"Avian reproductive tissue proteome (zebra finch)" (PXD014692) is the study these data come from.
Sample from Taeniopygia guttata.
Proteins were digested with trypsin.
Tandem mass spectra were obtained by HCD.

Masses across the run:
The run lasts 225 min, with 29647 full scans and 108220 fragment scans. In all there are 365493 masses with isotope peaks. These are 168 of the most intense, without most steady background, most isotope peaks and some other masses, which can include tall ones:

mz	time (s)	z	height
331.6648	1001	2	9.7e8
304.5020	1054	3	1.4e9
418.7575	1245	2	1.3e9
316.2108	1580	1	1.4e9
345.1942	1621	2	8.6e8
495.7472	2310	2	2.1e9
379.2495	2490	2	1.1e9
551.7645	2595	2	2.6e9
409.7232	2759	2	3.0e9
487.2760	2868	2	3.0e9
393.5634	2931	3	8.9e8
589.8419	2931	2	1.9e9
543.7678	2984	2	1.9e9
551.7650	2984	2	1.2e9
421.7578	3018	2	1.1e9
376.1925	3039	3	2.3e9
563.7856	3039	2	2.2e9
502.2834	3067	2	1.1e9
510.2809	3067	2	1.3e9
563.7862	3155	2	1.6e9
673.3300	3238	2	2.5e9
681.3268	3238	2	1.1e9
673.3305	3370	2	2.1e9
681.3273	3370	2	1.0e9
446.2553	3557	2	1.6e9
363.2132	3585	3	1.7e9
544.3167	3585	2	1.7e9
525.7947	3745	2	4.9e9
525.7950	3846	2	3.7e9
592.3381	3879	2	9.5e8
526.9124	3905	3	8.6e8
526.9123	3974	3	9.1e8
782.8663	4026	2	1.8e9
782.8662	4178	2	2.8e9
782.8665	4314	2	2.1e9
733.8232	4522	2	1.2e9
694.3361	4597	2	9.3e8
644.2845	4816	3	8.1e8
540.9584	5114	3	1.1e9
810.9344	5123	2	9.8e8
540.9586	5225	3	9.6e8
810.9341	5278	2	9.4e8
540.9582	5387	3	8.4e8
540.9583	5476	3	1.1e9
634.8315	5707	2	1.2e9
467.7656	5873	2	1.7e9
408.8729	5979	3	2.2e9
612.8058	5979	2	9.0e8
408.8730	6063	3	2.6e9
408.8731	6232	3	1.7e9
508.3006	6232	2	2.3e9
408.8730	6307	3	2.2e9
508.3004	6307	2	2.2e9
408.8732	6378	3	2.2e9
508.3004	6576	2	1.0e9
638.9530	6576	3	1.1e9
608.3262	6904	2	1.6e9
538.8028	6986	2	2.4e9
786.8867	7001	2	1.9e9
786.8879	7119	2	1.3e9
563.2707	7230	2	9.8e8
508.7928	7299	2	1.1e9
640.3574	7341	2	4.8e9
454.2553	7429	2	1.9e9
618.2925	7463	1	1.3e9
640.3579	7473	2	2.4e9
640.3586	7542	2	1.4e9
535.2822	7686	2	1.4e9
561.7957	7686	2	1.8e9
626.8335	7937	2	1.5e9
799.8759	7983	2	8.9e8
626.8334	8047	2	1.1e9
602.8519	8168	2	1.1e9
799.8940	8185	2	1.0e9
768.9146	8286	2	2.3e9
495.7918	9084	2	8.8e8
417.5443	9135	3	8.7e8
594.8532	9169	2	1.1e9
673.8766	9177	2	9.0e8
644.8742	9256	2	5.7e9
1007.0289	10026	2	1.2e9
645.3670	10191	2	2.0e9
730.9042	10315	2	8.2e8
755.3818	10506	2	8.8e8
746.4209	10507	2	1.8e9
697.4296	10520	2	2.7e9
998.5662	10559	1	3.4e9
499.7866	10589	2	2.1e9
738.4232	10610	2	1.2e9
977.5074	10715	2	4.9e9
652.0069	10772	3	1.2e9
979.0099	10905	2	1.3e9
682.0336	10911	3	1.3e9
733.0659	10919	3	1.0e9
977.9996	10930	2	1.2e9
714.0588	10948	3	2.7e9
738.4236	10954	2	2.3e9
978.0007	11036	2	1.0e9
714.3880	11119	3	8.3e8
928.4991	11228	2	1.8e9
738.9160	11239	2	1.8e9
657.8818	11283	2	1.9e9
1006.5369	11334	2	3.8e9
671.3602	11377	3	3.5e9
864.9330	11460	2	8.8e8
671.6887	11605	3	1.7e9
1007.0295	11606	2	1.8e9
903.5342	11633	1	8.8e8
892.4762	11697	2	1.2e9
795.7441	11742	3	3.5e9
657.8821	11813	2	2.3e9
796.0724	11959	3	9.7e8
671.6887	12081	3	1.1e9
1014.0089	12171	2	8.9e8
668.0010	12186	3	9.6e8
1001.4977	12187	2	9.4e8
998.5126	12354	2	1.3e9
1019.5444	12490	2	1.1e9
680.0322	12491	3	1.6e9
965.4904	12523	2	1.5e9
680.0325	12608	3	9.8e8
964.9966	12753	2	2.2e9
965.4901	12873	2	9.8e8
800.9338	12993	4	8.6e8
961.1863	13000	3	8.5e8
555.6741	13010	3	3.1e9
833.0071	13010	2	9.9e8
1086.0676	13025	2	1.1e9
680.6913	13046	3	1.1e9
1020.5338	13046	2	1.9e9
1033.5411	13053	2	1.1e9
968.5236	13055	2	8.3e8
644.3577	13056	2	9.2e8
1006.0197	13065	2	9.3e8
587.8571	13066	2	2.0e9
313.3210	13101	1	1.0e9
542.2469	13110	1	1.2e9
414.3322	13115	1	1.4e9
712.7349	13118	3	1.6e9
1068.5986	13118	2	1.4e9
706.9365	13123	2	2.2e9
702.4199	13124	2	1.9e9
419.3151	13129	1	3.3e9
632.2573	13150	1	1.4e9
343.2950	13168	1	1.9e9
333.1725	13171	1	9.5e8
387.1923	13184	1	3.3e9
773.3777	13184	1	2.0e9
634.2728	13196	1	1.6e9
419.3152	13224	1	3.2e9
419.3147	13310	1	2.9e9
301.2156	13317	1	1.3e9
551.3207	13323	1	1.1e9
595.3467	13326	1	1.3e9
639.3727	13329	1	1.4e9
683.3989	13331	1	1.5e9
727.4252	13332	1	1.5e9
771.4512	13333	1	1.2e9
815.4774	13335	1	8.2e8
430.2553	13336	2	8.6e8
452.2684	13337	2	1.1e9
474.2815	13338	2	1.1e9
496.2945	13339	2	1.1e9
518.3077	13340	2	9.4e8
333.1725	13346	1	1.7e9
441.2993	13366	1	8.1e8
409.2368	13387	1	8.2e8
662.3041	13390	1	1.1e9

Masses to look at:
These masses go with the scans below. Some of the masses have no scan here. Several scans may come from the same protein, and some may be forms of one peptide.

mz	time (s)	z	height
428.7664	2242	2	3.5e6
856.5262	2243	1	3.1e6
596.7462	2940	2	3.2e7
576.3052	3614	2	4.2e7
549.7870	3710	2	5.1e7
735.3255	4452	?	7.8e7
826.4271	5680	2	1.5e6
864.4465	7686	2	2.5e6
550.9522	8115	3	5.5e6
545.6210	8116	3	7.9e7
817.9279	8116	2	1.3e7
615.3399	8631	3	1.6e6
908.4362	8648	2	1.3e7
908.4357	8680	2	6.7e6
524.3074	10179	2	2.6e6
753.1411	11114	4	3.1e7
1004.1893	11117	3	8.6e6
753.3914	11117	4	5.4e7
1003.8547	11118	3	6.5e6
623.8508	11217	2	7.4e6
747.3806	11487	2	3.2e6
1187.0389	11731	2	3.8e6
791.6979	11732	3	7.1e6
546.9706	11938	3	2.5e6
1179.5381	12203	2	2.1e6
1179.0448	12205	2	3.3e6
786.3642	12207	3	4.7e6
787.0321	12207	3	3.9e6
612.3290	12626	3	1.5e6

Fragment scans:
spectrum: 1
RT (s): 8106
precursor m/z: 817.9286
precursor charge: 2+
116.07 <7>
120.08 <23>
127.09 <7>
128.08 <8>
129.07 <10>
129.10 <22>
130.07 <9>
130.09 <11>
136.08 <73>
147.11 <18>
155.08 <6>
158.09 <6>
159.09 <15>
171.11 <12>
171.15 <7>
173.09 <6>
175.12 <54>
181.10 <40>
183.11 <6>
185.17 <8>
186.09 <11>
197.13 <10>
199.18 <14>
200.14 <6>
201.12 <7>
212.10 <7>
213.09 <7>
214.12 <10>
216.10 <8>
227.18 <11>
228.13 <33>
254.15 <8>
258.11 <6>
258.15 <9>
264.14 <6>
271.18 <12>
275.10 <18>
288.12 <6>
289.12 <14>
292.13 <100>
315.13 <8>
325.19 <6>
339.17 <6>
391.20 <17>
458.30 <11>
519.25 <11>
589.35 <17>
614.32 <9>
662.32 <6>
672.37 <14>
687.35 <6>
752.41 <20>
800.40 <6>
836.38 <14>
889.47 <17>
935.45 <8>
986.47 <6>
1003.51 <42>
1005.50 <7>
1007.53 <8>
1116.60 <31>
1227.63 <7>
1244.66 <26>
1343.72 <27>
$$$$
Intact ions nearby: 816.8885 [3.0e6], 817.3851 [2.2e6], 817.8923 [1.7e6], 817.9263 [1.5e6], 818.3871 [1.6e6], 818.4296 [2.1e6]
Proposed sequence: YQVQINHYMGLIR (99%)
Source protein: Reticulon (A0A674GB85)
Peak labels: 136.08 (immonium Y) | 158.09 (y1-NH3) | 171.11 (int. GL) | 175.12 (y1) | 199.18 (int. LI-CO) | 200.14 (int. QV-CO) | 227.18 (int. LI) | 228.13 (int. QV) | 264.14 (a2) | 271.18 (y2-NH3) | 275.10 (b2-NH3) | 292.13 (b2) | 391.20 (b3) | 458.30 (y4) | 519.25 (b4) | 589.35 (y5) | 672.37 (y11^2) | 752.41 (y6) | 889.47 (y7) | 1003.51 (y8) | 1116.60 (y9) | 1227.63 (y10-NH3) | 1244.66 (y10) | 1343.72 (y11)

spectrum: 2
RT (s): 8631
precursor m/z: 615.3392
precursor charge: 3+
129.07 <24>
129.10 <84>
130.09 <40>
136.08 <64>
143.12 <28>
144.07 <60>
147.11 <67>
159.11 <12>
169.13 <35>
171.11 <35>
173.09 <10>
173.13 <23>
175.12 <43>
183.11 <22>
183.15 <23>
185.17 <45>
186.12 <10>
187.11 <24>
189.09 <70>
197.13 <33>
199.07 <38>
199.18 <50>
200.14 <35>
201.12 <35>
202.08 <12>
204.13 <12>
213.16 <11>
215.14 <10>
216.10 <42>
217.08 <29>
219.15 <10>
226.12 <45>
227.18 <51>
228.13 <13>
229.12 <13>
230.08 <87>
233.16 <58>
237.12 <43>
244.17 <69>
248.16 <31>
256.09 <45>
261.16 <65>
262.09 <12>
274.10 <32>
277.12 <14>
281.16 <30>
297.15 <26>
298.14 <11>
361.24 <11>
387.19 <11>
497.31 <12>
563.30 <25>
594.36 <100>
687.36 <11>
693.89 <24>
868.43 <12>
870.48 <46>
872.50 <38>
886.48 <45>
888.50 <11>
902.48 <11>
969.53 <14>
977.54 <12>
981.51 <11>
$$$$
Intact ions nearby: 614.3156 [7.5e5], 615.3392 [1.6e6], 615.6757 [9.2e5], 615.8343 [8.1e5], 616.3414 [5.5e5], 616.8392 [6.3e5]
Proposed sequence: DTGLAPQALQNLQHLPK (90%)
Source protein: Protein ABHD14A (ABHD14A, H0Z7J7)
Peak labels: 129.10 (y1-H2O) | 130.09 (y1-NH3) | 147.11 (y1) | 189.09 (a2) | 199.07 (b2-H2O) | 217.08 (b2) | 244.17 (y2) | 256.09 (b3-H2O) | 274.10 (b3) | 297.15 (int. APQ) | 387.19 (b4) | 693.89 (y12^2)

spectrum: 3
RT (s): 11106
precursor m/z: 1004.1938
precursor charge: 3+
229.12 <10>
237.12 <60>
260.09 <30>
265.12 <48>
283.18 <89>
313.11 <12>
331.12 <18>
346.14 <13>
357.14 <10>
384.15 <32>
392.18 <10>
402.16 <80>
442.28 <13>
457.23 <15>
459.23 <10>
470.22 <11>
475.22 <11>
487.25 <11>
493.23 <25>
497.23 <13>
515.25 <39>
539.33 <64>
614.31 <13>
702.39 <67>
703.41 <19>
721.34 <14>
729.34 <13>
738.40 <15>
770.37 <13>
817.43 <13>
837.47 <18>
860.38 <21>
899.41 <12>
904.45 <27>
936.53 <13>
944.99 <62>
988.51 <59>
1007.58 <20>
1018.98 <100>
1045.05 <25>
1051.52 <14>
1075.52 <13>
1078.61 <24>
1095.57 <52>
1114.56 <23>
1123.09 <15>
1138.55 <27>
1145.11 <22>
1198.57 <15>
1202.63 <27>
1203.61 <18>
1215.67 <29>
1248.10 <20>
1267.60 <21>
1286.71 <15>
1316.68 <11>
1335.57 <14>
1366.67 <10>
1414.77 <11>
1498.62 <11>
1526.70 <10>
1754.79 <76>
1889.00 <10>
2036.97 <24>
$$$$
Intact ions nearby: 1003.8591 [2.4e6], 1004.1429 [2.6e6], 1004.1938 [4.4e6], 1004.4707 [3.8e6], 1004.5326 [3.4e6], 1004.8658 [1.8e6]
Proposed sequence: TYLDLDVTLSPETFQAHAAVVAQHLNR as its M+1 isotope (99%)
Source protein: Reticulon (A0A674GB85)
Peak labels: 237.12 (a2) | 265.12 (b2) | 392.18 (int. YLD) | 457.23 (int. LDLD) | 475.22 (b4-H2O) | 493.23 (b4) | 721.34 (b6) | 738.40 (y6) | 837.47 (y7) | 936.53 (y8) | 944.99 (y17^2) | 988.51 (y18^2) | 1007.58 (y9) | 1045.05 (y19^2) | 1078.61 (y10) | 1095.57 (y20^2) | 1145.11 (y21^2) | 1202.63 (y22^2) | 1215.67 (y11) | 1286.71 (y12) | 1316.68 (y24^2) | 1414.77 (y13) | 1889.00 (y17)

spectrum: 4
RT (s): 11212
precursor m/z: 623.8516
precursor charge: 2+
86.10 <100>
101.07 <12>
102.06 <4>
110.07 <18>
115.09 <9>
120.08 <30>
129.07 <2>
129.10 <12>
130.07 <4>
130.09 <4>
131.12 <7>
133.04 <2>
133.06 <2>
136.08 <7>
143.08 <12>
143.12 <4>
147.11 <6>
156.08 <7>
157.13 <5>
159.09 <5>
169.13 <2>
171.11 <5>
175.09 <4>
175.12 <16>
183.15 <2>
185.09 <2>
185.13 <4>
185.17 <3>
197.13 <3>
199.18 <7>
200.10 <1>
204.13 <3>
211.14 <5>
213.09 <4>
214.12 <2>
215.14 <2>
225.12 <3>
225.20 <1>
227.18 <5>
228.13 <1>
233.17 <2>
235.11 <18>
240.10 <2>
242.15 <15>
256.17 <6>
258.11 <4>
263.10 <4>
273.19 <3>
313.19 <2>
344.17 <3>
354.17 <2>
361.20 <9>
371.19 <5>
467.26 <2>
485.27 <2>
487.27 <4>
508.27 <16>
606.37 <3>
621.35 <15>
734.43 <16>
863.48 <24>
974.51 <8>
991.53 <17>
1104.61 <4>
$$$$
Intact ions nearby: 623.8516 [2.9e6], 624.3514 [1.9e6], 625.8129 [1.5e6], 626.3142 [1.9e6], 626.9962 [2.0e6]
Proposed sequence: AALQELLFWR (99%)
Source protein: Reticulon (A0A674GB85)
Peak labels: 86.10 (immonium L/I) | 101.07 (immonium Q) | 102.06 (immonium E) | 115.09 (a2) | 120.08 (immonium F) | 143.08 (b2) | 157.13 (int. AL-CO) | 159.09 (immonium W) | 175.12 (y1) | 185.13 (int. AL) | 199.18 (int. LL-CO) | 227.18 (int. LL) | 240.10 (int. QE-H2O) | 242.15 (int. LQ) | 256.17 (b3) | 258.11 (int. QE) | 313.19 (int. ALQ) | 344.17 (y2-NH3) | 361.20 (y2) | 371.19 (int. LQE) | 487.27 (y7-H2O^2) | 508.27 (y3) | 621.35 (y4) | 734.43 (y5) | 863.48 (y6) | 974.51 (y7-NH3) | 991.53 (y7) | 1104.61 (y8)

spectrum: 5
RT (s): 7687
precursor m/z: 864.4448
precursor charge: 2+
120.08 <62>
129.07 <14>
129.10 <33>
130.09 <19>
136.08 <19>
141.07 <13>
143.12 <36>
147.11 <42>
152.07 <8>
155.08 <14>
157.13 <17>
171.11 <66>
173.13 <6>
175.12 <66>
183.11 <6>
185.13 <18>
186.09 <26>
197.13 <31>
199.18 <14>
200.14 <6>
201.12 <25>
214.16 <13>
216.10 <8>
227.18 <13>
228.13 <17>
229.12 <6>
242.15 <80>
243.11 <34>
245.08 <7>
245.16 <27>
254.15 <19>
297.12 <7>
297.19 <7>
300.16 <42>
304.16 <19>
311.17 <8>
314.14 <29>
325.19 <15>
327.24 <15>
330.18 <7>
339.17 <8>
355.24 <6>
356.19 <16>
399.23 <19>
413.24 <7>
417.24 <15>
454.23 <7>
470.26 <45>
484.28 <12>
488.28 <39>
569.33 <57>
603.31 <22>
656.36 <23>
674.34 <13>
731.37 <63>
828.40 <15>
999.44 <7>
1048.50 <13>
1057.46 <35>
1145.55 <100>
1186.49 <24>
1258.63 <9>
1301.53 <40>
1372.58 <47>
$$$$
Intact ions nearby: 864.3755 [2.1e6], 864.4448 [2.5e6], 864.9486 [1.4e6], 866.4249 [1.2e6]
Proposed sequence: AVAIDLPGYGDSPPVEK (99%)
Source protein: Protein ABHD14A (ABHD14A, H0Z7J7)
Peak labels: 129.10 (y1-H2O) | 130.09 (y1-NH3) | 136.08 (immonium Y) | 143.12 (a2) | 147.11 (y1) | 171.11 (b2) | 214.16 (a3) | 242.15 (b3) | 300.16 (int. AID) | 327.24 (a4) | 355.24 (b4) | 399.23 (int. VAID) | 470.26 (b5) | 569.33 (y5) | 656.36 (y6) | 828.40 (y8) | 1048.50 (y10) | 1145.55 (y11) | 1258.63 (y12)

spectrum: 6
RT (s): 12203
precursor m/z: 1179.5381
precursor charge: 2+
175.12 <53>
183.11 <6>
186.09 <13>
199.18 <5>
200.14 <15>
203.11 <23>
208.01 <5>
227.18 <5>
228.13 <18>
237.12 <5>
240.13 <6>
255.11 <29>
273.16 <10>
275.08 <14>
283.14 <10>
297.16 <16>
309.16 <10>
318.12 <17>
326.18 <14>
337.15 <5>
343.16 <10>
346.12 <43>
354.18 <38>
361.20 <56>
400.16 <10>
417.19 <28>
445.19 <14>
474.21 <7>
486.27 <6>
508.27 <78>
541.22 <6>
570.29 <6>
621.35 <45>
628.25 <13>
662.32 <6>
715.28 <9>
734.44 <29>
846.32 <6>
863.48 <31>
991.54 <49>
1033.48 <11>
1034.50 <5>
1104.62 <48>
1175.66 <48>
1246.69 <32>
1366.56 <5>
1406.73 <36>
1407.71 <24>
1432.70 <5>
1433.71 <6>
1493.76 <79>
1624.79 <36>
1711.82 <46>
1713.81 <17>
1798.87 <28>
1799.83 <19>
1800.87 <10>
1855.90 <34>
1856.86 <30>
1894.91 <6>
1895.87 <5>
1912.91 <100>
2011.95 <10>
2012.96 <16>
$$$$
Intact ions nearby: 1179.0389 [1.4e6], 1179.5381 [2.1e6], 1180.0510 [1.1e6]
Proposed sequence: AGGC[+57.0215]VGGSSMSC[+57.0215]AALQELLFWR as its M+1 isotope (99%)
Source protein: Reticulon (A0A674GB85)
Peak labels: 175.12 (y1) | 186.09 (b3) | 199.18 (int. LL-CO) | 227.18 (int. LL) | 275.08 (int. GGC[+57.0215]) | 346.12 (b4) | 361.20 (y2) | 417.19 (a5) | 445.19 (b5) | 508.27 (y3) | 541.22 (b7-H2O) | 621.35 (y4) | 628.25 (b8-H2O) | 715.28 (b9-H2O) | 734.44 (y5) | 846.32 (b10-H2O) | 863.48 (y6) | 991.54 (y7) | 1104.62 (y8) | 1175.66 (y9) | 1246.69 (y10) | 1366.56 (b15) | 1406.73 (y11) | 1493.76 (y12) | 1624.79 (y13) | 1711.82 (y14) | 1798.87 (y15) | 1855.90 (y16) | 1894.91 (y17-H2O) | 1895.87 (y17-NH3) | 1912.91 (y17) | 2011.95 (y18) | 2012.96 (y18 isotope)

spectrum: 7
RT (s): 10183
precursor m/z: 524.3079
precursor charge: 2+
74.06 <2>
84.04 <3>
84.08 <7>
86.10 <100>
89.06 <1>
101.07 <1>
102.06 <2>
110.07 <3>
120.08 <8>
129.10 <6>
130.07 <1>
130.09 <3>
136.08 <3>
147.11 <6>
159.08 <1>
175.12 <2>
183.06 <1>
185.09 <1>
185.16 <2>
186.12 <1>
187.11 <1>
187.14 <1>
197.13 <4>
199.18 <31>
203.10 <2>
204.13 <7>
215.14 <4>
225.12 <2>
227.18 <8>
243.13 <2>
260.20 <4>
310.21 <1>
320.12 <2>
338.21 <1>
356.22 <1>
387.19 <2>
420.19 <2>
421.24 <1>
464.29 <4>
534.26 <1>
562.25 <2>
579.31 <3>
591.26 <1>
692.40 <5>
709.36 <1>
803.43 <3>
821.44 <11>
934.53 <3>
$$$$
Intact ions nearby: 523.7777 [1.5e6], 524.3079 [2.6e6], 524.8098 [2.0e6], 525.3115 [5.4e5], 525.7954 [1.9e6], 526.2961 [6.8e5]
Proposed sequence: LLELDGFLK (99%)
Source protein: Proteasome activator complex subunit 3 (PSME3, B5FZN7)
Peak labels: 84.04 (immonium E-H2O) | 84.08 (immonium K-NH3) | 86.10 (immonium L/I) | 102.06 (immonium E) | 120.08 (immonium F) | 129.10 (y1-H2O) | 130.09 (y1-NH3) | 147.11 (y1) | 199.18 (a2) | 215.14 (int. LE-CO) | 225.12 (int. LE-H2O) | 227.18 (b2) | 243.13 (int. LE) | 260.20 (y2) | 320.12 (int. DGF) | 338.21 (b3-H2O) | 356.22 (b3) | 464.29 (y4) | 579.31 (y5) | 692.40 (y6) | 803.43 (y7-H2O) | 821.44 (y7) | 934.53 (y8)

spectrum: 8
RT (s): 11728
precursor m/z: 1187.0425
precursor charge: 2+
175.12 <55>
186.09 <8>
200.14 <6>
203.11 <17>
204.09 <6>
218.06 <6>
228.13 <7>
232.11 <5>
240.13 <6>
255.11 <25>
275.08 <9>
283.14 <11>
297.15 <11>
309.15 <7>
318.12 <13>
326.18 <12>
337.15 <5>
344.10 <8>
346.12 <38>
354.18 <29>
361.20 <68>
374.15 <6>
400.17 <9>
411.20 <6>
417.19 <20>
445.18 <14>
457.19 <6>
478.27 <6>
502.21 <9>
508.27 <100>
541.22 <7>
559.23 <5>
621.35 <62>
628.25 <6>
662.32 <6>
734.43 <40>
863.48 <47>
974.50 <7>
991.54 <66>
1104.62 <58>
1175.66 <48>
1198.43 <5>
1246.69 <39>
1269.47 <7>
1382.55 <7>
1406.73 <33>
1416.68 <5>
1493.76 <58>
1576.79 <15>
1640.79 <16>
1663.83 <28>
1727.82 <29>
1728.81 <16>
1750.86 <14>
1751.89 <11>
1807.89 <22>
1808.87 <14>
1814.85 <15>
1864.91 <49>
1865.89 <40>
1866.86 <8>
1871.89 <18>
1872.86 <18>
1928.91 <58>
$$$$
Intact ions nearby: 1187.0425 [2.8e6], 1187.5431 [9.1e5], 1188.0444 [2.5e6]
Compared with scan 4, this peptide measures about 1126.38 Da heavier. Recurring here: scan 4's y1, y2, y3, y4, y5, y6, y7 and y8. Shifted by that mass: that scan's b2 to 1269.47 (b14 here), b3 to 1382.55 (b15 here).
Proposed sequence: AGGC[+57.0215]VGGSSM[+15.9949]SC[+57.0215]AALQELLFWR (99%)
Source protein: Reticulon (A0A674GB85)
Peak labels: 175.12 (y1) | 186.09 (b3) | 218.06 (int. GC[+57.0215]) | 275.08 (int. GGC[+57.0215]) | 318.12 (a4) | 346.12 (b4) | 361.20 (y2) | 374.15 (int. GGC[+57.0215]V) | 417.19 (a5) | 445.18 (b5) | 502.21 (b6) | 508.27 (y3) | 541.22 (b7-H2O) | 559.23 (b7) | 621.35 (y4) | 628.25 (b8-H2O) | 734.43 (y5) | 863.48 (y6) | 974.50 (y7-NH3) | 991.54 (y7) | 1104.62 (y8) | 1175.66 (y9) | 1198.43 (b13) | 1246.69 (y10) | 1269.47 (b14) | 1382.55 (b15) | 1406.73 (y11) | 1493.76 (y12) | 1576.79 (y13-CH4SO) | 1640.79 (y13) | 1663.83 (y14-CH4SO) | 1727.82 (y14) | 1750.86 (y15-CH4SO) | 1807.89 (y16-CH4SO) | 1814.85 (y15) | 1864.91 (y17-CH4SO) | 1928.91 (y17)

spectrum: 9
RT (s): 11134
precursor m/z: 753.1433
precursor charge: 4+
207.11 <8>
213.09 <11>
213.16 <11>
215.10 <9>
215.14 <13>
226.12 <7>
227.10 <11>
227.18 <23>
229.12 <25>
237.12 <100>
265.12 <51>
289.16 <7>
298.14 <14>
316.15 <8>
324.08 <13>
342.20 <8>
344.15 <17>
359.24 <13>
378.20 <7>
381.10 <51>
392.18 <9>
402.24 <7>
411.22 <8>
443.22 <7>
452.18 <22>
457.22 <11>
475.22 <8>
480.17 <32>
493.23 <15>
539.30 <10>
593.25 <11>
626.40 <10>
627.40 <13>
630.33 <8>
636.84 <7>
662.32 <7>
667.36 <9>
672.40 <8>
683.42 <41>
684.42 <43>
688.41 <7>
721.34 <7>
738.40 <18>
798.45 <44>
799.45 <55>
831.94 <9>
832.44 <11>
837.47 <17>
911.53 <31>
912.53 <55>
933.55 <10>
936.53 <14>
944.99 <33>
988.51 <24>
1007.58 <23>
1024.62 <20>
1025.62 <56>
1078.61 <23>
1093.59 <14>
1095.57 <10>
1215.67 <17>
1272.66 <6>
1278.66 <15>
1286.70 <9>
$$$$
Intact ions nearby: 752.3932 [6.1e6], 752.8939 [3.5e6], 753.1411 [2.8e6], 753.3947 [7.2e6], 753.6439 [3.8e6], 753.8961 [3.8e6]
Proposed sequence: TYLDLDVTLSPETFQAHAAVVAQHLNR (99%)
Source protein: Reticulon (A0A674GB85)
Peak labels: 237.12 (a2) | 265.12 (b2) | 289.16 (y2) | 298.14 (int. DVT-H2O) | 316.15 (int. DVT) | 342.20 (int. LDL) | 344.15 (int. DLD) | 378.20 (b3) | 392.18 (int. YLD) | 402.24 (y3) | 443.22 (int. DLDV) | 475.22 (b4-H2O) | 493.23 (b4) | 539.30 (y4) | 630.33 (y17^3) | 667.36 (y5) | 721.34 (b6) | 738.40 (y6) | 831.94 (y15^2) | 832.44 (y15^2 isotope) | 837.47 (y7) | 936.53 (y8) | 944.99 (y17^2) | 988.51 (y18^2) | 1007.58 (y9) | 1078.61 (y10) | 1095.57 (y20^2) | 1215.67 (y11) | 1286.70 (y12)

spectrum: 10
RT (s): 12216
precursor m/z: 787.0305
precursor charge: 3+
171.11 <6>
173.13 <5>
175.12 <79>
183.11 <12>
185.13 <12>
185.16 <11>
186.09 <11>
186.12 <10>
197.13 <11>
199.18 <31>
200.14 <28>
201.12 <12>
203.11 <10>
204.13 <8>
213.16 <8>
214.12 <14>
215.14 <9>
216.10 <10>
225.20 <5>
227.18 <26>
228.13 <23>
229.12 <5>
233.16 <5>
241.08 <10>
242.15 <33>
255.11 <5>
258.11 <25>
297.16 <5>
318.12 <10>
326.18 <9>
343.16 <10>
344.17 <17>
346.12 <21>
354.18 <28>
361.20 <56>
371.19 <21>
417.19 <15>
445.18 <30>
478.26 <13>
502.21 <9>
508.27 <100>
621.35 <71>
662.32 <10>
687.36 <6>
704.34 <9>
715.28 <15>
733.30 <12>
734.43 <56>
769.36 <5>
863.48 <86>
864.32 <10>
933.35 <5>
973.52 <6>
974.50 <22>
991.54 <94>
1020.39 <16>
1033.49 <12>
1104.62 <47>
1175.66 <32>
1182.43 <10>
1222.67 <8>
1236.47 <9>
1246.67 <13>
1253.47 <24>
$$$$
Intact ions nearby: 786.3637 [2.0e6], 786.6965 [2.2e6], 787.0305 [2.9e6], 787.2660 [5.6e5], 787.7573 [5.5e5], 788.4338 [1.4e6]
Proposed sequence: AGGC[+57.0215]VGGSSMSC[+57.0215]AALQELLFWR as its M+2 isotope (99%)
Source protein: Reticulon (A0A674GB85)
Peak labels: 175.12 (y1) | 185.13 (int. AL) | 186.09 (b3) | 199.18 (int. LL-CO) | 214.12 (int. VGG) | 227.18 (int. LL) | 242.15 (int. LQ) | 258.11 (int. QE) | 318.12 (a4) | 344.17 (y2-NH3) | 346.12 (b4) | 361.20 (y2) | 371.19 (int. LQE) | 417.19 (a5) | 445.18 (b5) | 502.21 (b6) | 508.27 (y3) | 621.35 (y4) | 715.28 (b9-H2O) | 733.30 (b9) | 734.43 (y5) | 863.48 (y6) | 933.35 (b11-H2O) | 973.52 (y7-H2O) | 974.50 (y7-NH3) | 991.54 (y7) | 1104.62 (y8) | 1175.66 (y9) | 1182.43 (b13) | 1253.47 (b14)

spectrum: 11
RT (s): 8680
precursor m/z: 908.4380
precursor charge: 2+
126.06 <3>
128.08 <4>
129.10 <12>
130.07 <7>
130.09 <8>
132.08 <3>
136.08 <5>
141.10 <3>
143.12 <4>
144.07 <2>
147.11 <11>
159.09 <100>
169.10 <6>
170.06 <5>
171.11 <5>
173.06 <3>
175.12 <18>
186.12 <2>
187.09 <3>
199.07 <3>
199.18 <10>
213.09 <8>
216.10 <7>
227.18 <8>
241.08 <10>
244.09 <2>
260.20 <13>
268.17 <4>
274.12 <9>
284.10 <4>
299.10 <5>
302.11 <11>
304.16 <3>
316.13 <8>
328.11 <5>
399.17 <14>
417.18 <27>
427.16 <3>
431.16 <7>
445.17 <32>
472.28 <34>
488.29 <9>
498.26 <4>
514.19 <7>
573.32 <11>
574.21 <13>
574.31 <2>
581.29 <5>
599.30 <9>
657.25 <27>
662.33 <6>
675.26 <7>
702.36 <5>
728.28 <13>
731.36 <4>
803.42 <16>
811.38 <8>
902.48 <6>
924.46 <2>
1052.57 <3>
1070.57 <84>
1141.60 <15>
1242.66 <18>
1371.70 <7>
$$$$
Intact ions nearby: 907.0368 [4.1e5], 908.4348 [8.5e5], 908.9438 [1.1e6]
Proposed sequence: [+42.0106]-TDWETAPAVTETPDIK (99%)
Source protein: Small ribosomal subunit protein uS7 (RPS5, A0A674GKT7)
Peak labels: 129.10 (y1-H2O) | 130.09 (y1-NH3) | 141.10 (int. AP-CO) | 143.12 (int. AV-CO) | 144.07 (b1) | 147.11 (y1) | 159.09 (immonium W) | 169.10 (int. AP) | 171.11 (int. AV) | 213.09 (int. PD) | 241.08 (b2-H2O) | 260.20 (y2) | 268.17 (int. PAV) | 274.12 (int. DW-CO) | 302.11 (int. DW) | 316.13 (int. WE) | 417.18 (a3) | 427.16 (b3-H2O) | 431.16 (int. DWE) | 445.17 (b3) | 472.28 (y4) | 498.26 (int. PAVTE) | 573.32 (y5) | 574.21 (b4) | 599.30 (int. PAVTET) | 657.25 (b5-H2O) | 675.26 (b5) | 702.36 (y6) | 728.28 (b6-H2O) | 803.42 (y7) | 902.48 (y8) | 1052.57 (y10-H2O) | 1070.57 (y10) | 1141.60 (y11) | 1242.66 (y12) | 1371.70 (y13)

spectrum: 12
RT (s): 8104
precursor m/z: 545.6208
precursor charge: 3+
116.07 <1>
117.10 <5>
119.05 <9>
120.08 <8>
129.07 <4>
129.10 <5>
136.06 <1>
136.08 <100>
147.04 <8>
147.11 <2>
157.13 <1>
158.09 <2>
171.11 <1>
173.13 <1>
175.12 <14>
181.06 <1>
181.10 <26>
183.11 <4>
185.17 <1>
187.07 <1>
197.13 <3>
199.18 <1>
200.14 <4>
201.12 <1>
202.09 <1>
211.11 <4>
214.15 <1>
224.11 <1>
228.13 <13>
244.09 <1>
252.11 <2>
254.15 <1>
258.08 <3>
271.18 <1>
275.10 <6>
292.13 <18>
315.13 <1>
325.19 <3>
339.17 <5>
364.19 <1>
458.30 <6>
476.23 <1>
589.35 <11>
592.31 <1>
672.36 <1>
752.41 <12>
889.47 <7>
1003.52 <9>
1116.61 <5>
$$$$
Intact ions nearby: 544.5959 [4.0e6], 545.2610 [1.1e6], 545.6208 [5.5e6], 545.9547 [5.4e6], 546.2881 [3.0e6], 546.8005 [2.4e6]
Same neutral mass as scan 1, at another charge and at about the same time. The peaks in common include scan 1's y1, y4, y5, y6, y7, y8, y9 and y11^2.
Proposed sequence: YQVQINHYMGLIR (99%)
Source protein: Reticulon (A0A674GB85)
Peak labels: 136.08 (immonium Y) | 158.09 (y1-NH3) | 171.11 (int. GL) | 175.12 (y1) | 200.14 (int. QV-CO) | 224.11 (int. NH-CO) | 228.13 (int. QV) | 252.11 (int. NH) | 271.18 (y2-NH3) | 275.10 (b2-NH3) | 292.13 (b2) | 458.30 (y4) | 589.35 (y5) | 672.36 (y11^2) | 752.41 (y6) | 889.47 (y7) | 1003.52 (y8) | 1116.61 (y9)

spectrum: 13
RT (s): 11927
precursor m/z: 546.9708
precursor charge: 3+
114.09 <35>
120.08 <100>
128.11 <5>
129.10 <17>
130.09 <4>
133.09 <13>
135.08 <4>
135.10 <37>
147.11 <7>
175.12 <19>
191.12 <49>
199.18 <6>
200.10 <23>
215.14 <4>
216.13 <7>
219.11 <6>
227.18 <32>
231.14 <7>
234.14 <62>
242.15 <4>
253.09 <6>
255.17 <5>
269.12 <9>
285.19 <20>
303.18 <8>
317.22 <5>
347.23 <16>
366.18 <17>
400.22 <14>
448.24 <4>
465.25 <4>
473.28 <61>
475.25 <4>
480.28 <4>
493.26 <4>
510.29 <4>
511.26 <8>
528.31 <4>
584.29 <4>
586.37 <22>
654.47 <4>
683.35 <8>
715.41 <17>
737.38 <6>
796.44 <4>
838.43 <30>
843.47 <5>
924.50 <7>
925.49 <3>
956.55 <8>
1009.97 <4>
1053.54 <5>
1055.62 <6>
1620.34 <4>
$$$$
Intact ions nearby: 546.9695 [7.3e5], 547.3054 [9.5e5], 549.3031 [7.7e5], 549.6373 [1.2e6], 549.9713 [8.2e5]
Proposed sequence: AFLDHVLQELGLQR (99%)
Source protein: Protein ABHD14A (ABHD14A, H0Z7J7)
Peak labels: 120.08 (immonium F) | 175.12 (y1) | 191.12 (a2) | 219.11 (b2) | 242.15 (int. LQ) | 253.09 (int. DH) | 303.18 (y2) | 366.18 (int. LDH) | 465.25 (int. LDHV) | 473.28 (y4) | 528.31 (y9^2) | 584.29 (b5) | 586.37 (y5) | 683.35 (b6) | 715.41 (y6) | 796.44 (b7) | 843.47 (y7) | 924.50 (b8) | 956.55 (y8) | 1053.54 (b9) | 1055.62 (y9)

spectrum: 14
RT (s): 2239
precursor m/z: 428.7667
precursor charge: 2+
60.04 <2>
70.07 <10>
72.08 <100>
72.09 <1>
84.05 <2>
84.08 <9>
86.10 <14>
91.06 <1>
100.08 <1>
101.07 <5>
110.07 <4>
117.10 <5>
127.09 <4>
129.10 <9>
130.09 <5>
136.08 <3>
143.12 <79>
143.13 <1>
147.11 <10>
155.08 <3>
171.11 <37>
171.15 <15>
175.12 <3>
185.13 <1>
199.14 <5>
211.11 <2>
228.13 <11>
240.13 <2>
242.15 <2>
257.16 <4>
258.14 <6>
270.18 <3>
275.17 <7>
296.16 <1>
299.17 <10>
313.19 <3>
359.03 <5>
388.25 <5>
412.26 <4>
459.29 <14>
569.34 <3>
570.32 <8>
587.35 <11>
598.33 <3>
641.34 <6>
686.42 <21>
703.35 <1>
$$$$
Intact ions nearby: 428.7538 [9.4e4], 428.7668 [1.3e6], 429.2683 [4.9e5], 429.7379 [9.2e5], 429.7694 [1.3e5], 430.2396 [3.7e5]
Proposed sequence: AVVQALQK (99%)
Source protein: Reticulon (A0A674GB85)
Peak labels: 72.08 (immonium V) | 84.05 (immonium Q-NH3) | 84.08 (immonium K-NH3) | 86.10 (immonium L/I) | 101.07 (immonium Q) | 129.10 (y1-H2O) | 130.09 (y1-NH3) | 143.12 (a2) | 147.11 (y1) | 171.11 (b2) | 171.15 (int. VV-CO) | 185.13 (int. AL) | 199.14 (int. VV) | 228.13 (int. VQ) | 242.15 (int. LQ) | 257.16 (y2-H2O) | 258.14 (y2-NH3) | 270.18 (b3) | 275.17 (y2) | 299.17 (int. VQA) | 313.19 (int. QAL) | 388.25 (y3) | 412.26 (int. VQAL) | 459.29 (y4) | 570.32 (y5-NH3) | 587.35 (y5) | 686.42 (y6)

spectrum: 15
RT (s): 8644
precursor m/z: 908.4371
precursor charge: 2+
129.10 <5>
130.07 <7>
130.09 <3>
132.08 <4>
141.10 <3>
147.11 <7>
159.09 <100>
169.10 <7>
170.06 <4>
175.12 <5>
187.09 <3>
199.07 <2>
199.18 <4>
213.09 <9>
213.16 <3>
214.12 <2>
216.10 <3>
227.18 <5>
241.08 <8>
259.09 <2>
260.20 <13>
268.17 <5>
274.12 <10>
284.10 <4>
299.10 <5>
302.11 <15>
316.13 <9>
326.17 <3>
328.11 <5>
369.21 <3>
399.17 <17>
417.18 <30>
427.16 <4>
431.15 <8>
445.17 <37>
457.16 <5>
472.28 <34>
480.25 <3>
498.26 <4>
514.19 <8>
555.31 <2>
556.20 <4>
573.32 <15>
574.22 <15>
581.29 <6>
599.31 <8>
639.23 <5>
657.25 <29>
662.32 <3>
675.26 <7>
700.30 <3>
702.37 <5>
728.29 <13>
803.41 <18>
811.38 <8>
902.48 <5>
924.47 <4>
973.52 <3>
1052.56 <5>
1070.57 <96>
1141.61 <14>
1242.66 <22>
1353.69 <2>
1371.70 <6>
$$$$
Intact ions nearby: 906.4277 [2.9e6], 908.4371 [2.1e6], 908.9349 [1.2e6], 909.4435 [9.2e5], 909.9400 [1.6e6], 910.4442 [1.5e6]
Same precursor as scan 11. Recurring here: scan 11's y5, y6, y7, y8, y10, y11, y12 and y13.
Proposed sequence: [+42.0106]-TDWETAPAVTETPDIK (99%)
Source protein: Small ribosomal subunit protein uS7 (RPS5, A0A674GKT7)
Peak labels: 129.10 (y1-H2O) | 130.09 (y1-NH3) | 141.10 (int. AP-CO) | 147.11 (y1) | 159.09 (immonium W) | 169.10 (int. AP) | 213.09 (int. PD) | 241.08 (b2-H2O) | 259.09 (b2) | 260.20 (y2) | 268.17 (int. PAV) | 274.12 (int. DW-CO) | 302.11 (int. DW) | 316.13 (int. WE) | 326.17 (int. PDI) | 369.21 (int. PAVT) | 417.18 (a3) | 427.16 (b3-H2O) | 431.15 (int. DWE) | 445.17 (b3) | 472.28 (y4) | 498.26 (int. PAVTE) | 555.31 (y5-H2O) | 556.20 (b4-H2O) | 573.32 (y5) | 574.22 (b4) | 599.31 (int. PAVTET) | 657.25 (b5-H2O) | 675.26 (b5) | 702.37 (y6) | 728.29 (b6-H2O) | 803.41 (y7) | 902.48 (y8) | 973.52 (y9) | 1052.56 (y10-H2O) | 1070.57 (y10) | 1141.61 (y11) | 1242.66 (y12) | 1353.69 (y13-H2O) | 1371.70 (y13)

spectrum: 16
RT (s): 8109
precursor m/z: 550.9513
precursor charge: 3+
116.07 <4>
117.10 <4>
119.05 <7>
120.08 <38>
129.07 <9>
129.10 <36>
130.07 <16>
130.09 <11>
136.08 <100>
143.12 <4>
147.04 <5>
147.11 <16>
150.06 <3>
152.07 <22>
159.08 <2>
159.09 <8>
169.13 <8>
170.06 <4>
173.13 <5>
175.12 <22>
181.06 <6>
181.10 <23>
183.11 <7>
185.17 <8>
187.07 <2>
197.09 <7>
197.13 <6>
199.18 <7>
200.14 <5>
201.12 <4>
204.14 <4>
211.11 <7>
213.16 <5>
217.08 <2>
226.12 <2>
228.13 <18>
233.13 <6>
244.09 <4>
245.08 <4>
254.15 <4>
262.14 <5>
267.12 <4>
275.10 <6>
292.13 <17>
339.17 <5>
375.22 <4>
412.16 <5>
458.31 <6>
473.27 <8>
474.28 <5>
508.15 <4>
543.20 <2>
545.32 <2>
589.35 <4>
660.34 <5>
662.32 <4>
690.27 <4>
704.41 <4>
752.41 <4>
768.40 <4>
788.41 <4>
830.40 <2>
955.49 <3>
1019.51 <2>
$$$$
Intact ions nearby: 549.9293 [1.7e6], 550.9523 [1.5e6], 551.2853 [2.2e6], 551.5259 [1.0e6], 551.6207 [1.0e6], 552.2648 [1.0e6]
Compared with scan 1, this peptide measures about 15.99 Da heavier. Recurring here: that scan's b2, y1 and y4. Moved by the same mass: scan 1's y6 to 768.40, y8 to 1019.51.
Proposed sequence: YQVQINHYM[+15.9949]GLIR (85%); else other (15%)
Source protein: Reticulon (A0A674GB85)
Peak labels: 136.08 (immonium Y) | 175.12 (y1) | 275.10 (b2-NH3) | 292.13 (b2) | 458.31 (y4) | 704.41 (y6-CH4SO) | 768.40 (y6) | 1019.51 (y8)

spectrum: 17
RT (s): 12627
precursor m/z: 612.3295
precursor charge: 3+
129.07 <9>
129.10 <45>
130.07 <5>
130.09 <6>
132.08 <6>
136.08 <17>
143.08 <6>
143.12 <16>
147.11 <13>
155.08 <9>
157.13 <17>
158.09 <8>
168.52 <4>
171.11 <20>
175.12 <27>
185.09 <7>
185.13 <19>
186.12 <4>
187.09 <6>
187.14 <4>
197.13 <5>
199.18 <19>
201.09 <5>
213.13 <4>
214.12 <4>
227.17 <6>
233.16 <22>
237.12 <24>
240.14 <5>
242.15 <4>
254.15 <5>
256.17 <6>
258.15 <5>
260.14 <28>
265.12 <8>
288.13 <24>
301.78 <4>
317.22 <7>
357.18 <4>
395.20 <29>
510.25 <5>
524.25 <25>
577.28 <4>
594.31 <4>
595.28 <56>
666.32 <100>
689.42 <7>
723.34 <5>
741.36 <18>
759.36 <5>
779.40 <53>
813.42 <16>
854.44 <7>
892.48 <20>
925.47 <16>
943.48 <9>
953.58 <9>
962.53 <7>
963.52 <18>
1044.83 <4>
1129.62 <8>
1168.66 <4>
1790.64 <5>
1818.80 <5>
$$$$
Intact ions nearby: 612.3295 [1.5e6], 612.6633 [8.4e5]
Proposed sequence: TWEALGTLALLAAEGYR (99%)
Source protein: Protein ABHD14A (ABHD14A, H0Z7J7)
Peak labels: 136.08 (immonium Y) | 143.08 (int. AA) | 143.12 (int. LG-CO) | 157.13 (int. AL-CO) | 158.09 (y1-NH3) | 171.11 (int. LG) | 175.12 (y1) | 185.13 (int. AL) | 199.18 (int. LL-CO) | 201.09 (int. EA) | 227.17 (int. LL) | 242.15 (int. ALG) | 256.17 (int. LAA) | 260.14 (a2) | 288.13 (b2) | 395.20 (y3) | 524.25 (y4) | 595.28 (y5) | 666.32 (y6) | 741.36 (b7-H2O) | 759.36 (b7) | 779.40 (y7) | 854.44 (b8-H2O) | 892.48 (y8) | 925.47 (b9-H2O) | 963.52 (y9)

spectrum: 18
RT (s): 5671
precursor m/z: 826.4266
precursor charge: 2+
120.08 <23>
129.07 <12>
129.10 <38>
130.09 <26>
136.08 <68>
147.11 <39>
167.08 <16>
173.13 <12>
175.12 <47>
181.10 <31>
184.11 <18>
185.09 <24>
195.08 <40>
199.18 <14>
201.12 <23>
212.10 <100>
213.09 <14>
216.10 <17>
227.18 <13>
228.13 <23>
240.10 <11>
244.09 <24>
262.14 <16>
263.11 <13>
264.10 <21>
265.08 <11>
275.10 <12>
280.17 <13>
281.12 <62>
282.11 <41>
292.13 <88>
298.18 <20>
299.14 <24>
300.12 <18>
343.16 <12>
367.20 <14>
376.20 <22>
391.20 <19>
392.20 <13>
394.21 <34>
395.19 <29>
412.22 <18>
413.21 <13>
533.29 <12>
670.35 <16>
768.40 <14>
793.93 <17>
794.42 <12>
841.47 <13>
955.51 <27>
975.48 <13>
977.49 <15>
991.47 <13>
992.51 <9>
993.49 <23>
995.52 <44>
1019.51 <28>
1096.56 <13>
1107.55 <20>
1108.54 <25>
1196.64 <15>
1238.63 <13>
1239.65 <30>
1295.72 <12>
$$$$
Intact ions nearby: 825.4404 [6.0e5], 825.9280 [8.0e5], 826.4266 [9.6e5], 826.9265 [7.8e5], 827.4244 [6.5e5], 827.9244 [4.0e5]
Proposed sequence: YQVQINHYM[+15.9949]GLIR as its M+1 isotope (50%); else other (50%)
Source protein: Reticulon (A0A674GB85), if the peptide is right
Peak labels: 136.08 (immonium Y) | 175.12 (y1) | 275.10 (b2-NH3) | 292.13 (b2) | 376.20 (y6-NH3^2) | 391.20 (b3) | 768.40 (y6) | 841.47 (y7-CH4SO) | 955.51 (y8-CH4SO) | 1019.51 (y8) | 1295.72 (y11-CH4SO)

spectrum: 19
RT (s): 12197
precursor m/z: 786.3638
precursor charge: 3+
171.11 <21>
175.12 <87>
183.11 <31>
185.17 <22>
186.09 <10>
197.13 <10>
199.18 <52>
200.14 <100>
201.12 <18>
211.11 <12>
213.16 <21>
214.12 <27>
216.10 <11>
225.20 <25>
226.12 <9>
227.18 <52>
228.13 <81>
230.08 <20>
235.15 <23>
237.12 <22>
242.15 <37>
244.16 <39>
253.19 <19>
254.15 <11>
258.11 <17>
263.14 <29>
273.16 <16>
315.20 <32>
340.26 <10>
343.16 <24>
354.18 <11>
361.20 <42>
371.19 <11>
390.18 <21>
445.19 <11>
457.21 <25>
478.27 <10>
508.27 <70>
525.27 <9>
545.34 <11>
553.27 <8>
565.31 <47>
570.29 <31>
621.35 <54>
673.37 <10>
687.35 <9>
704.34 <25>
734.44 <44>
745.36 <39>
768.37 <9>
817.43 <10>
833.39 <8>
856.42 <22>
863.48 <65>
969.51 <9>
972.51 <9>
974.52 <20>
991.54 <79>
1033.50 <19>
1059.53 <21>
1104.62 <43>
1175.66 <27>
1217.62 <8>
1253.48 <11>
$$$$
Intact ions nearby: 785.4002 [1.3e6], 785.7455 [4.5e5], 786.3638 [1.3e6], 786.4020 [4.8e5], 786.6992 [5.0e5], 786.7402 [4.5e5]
Relative to scan 8, this peptide measures about 16.00 Da lighter. Shared peaks include that scan's y2, y3, y4, y5, y6, y7, y8 and y9. Moved by the same mass: scan 8's b14 to 1253.48.
Proposed sequence: AGGC[+57.0215]VGGSSMSC[+57.0215]AALQELLFWR (99%)
Source protein: Reticulon (A0A674GB85)
Peak labels: 175.12 (y1) | 186.09 (b3) | 214.12 (int. VGG) | 361.20 (y2) | 371.19 (int. LQE) | 445.19 (b5) | 508.27 (y3) | 621.35 (y4) | 734.44 (y5) | 856.42 (y14^2) | 863.48 (y6) | 974.52 (y7-NH3) | 991.54 (y7) | 1104.62 (y8) | 1175.66 (y9) | 1253.48 (b14)

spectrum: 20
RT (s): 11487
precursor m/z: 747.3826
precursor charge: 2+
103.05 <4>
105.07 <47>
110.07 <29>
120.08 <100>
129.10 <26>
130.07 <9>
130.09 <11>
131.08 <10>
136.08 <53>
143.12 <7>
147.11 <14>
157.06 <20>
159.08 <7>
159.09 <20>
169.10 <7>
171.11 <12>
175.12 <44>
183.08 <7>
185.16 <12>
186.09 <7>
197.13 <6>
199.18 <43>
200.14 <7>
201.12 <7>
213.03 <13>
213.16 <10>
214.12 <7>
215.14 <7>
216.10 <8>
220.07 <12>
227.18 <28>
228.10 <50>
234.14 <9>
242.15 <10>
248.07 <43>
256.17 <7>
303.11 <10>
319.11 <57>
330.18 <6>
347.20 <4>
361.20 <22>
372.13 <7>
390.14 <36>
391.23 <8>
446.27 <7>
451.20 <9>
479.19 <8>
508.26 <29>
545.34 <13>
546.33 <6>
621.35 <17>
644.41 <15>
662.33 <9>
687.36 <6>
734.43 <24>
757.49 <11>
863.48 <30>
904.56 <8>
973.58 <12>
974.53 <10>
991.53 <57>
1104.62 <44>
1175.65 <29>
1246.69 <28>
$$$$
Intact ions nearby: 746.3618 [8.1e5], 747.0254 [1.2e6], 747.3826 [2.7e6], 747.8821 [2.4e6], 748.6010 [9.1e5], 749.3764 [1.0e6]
Compared with scan 4, this peptide measures about 247.06 Da heavier. Recurring here: scan 4's y1, y2, y3, y4, y5, y6, y7 and y8. Shifted by that mass: scan 4's b2 to 390.14 (b4 here).
Proposed sequence: SC[+57.0215]AALQELLFWR (99%)
Source protein: Reticulon (A0A674GB85)
Peak labels: 120.08 (immonium F) | 159.09 (immonium W) | 175.12 (y1) | 199.18 (int. LL-CO) | 220.07 (a2) | 227.18 (int. LL) | 242.15 (int. LQ) | 248.07 (b2) | 256.17 (int. AAL) | 303.11 (int. C[+57.0215]AA) | 319.11 (b3) | 361.20 (y2) | 372.13 (b4-H2O) | 390.14 (b4) | 508.26 (y3) | 621.35 (y4) | 734.43 (y5) | 863.48 (y6) | 991.53 (y7) | 1104.62 (y8) | 1175.65 (y9) | 1246.69 (y10)

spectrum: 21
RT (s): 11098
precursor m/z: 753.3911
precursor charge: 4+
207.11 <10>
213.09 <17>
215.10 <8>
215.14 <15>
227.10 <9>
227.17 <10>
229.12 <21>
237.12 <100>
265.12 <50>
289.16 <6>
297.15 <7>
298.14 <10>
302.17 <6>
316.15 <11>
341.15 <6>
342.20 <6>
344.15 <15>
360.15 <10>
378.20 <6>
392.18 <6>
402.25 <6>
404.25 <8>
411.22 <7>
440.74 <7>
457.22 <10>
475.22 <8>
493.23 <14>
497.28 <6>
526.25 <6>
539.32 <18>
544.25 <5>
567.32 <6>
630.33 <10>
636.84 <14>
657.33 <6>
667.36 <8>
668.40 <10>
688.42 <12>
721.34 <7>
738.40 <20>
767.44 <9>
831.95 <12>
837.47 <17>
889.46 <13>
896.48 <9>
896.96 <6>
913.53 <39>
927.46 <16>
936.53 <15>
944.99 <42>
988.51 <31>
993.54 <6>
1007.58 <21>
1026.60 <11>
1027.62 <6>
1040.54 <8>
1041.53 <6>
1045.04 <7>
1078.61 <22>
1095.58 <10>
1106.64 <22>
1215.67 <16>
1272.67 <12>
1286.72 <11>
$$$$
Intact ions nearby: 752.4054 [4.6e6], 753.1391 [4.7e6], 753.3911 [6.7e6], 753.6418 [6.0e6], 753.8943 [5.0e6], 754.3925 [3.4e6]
Proposed sequence: TYLDLDVTLSPETFQAHAAVVAQHLNR as its M+1 isotope (99%)
Source protein: Reticulon (A0A674GB85)
Peak labels: 215.10 (int. DV) | 215.14 (int. TL) | 227.10 (int. PE) | 229.12 (int. LD) | 237.12 (a2) | 265.12 (b2) | 289.16 (y2) | 298.14 (int. DVT-H2O) | 302.17 (int. TLS) | 316.15 (int. DVT) | 342.20 (int. LDL) | 344.15 (int. DLD) | 378.20 (b3) | 392.18 (int. YLD) | 402.25 (y3) | 475.22 (b4-H2O) | 493.23 (b4) | 630.33 (y17^3) | 667.36 (y5) | 721.34 (b6) | 738.40 (y6) | 831.95 (y15^2) | 837.47 (y7) | 896.48 (y16^2) | 936.53 (y8) | 944.99 (y17^2) | 988.51 (y18^2) | 1007.58 (y9) | 1045.04 (y19^2) | 1078.61 (y10) | 1095.58 (y20^2) | 1215.67 (y11) | 1286.72 (y12)

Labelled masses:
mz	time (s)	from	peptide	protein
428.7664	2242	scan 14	AVVQALQK	Reticulon (A0A674GB85)
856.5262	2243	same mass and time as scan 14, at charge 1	AVVQALQK	Reticulon (A0A674GB85)
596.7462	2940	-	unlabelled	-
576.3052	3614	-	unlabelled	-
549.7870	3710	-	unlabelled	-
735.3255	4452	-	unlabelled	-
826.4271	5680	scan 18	YQVQINHYM[+15.9949]GLIR as its M+1 isotope (uncertain)	Reticulon (A0A674GB85), if the peptide is right
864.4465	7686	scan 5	AVAIDLPGYGDSPPVEK	ABHD14A
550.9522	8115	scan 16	YQVQINHYM[+15.9949]GLIR	Reticulon (A0A674GB85)
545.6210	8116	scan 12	YQVQINHYMGLIR	Reticulon (A0A674GB85)
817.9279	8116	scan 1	YQVQINHYMGLIR	Reticulon (A0A674GB85)
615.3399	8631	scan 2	DTGLAPQALQNLQHLPK	ABHD14A
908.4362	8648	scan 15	[+42.0106]-TDWETAPAVTETPDIK	RPS5
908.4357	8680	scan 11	[+42.0106]-TDWETAPAVTETPDIK	RPS5
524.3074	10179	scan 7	LLELDGFLK	PSME3
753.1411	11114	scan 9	TYLDLDVTLSPETFQAHAAVVAQHLNR	Reticulon (A0A674GB85)
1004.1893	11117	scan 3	TYLDLDVTLSPETFQAHAAVVAQHLNR as its M+1 isotope	Reticulon (A0A674GB85)
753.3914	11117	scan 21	TYLDLDVTLSPETFQAHAAVVAQHLNR as its M+1 isotope	Reticulon (A0A674GB85)
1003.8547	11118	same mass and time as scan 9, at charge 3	TYLDLDVTLSPETFQAHAAVVAQHLNR	Reticulon (A0A674GB85)
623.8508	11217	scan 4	AALQELLFWR	Reticulon (A0A674GB85)
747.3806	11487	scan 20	SC[+57.0215]AALQELLFWR	Reticulon (A0A674GB85)
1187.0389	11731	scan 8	AGGC[+57.0215]VGGSSM[+15.9949]SC[+57.0215]AALQELLFWR	Reticulon (A0A674GB85)
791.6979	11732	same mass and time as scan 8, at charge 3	AGGC[+57.0215]VGGSSM[+15.9949]SC[+57.0215]AALQELLFWR	Reticulon (A0A674GB85)
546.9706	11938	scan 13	AFLDHVLQELGLQR	ABHD14A
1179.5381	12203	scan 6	AGGC[+57.0215]VGGSSMSC[+57.0215]AALQELLFWR as its M+1 isotope	Reticulon (A0A674GB85)
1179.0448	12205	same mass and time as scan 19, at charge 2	AGGC[+57.0215]VGGSSMSC[+57.0215]AALQELLFWR	Reticulon (A0A674GB85)
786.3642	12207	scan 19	AGGC[+57.0215]VGGSSMSC[+57.0215]AALQELLFWR	Reticulon (A0A674GB85)
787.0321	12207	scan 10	AGGC[+57.0215]VGGSSMSC[+57.0215]AALQELLFWR as its M+2 isotope	Reticulon (A0A674GB85)
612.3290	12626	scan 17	TWEALGTLALLAAEGYR	ABHD14A

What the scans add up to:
- Scans 1, 3, 4, 6, 8, 9, 10, 12, 14, 16, 19, 20 and 21: 6 peptides of Reticulon (A0A674GB85). These scans cover residues 32-53, 100-107, 116-142 and 199-211 of its 234 residues. Scan 18 may belong here too.
- Scans 2, 5, 13 and 17: 4 peptides of Protein ABHD14A (ABHD14A, H0Z7J7). These scans cover residues 95-128, 137-150 and 208-224 of its 257 residues.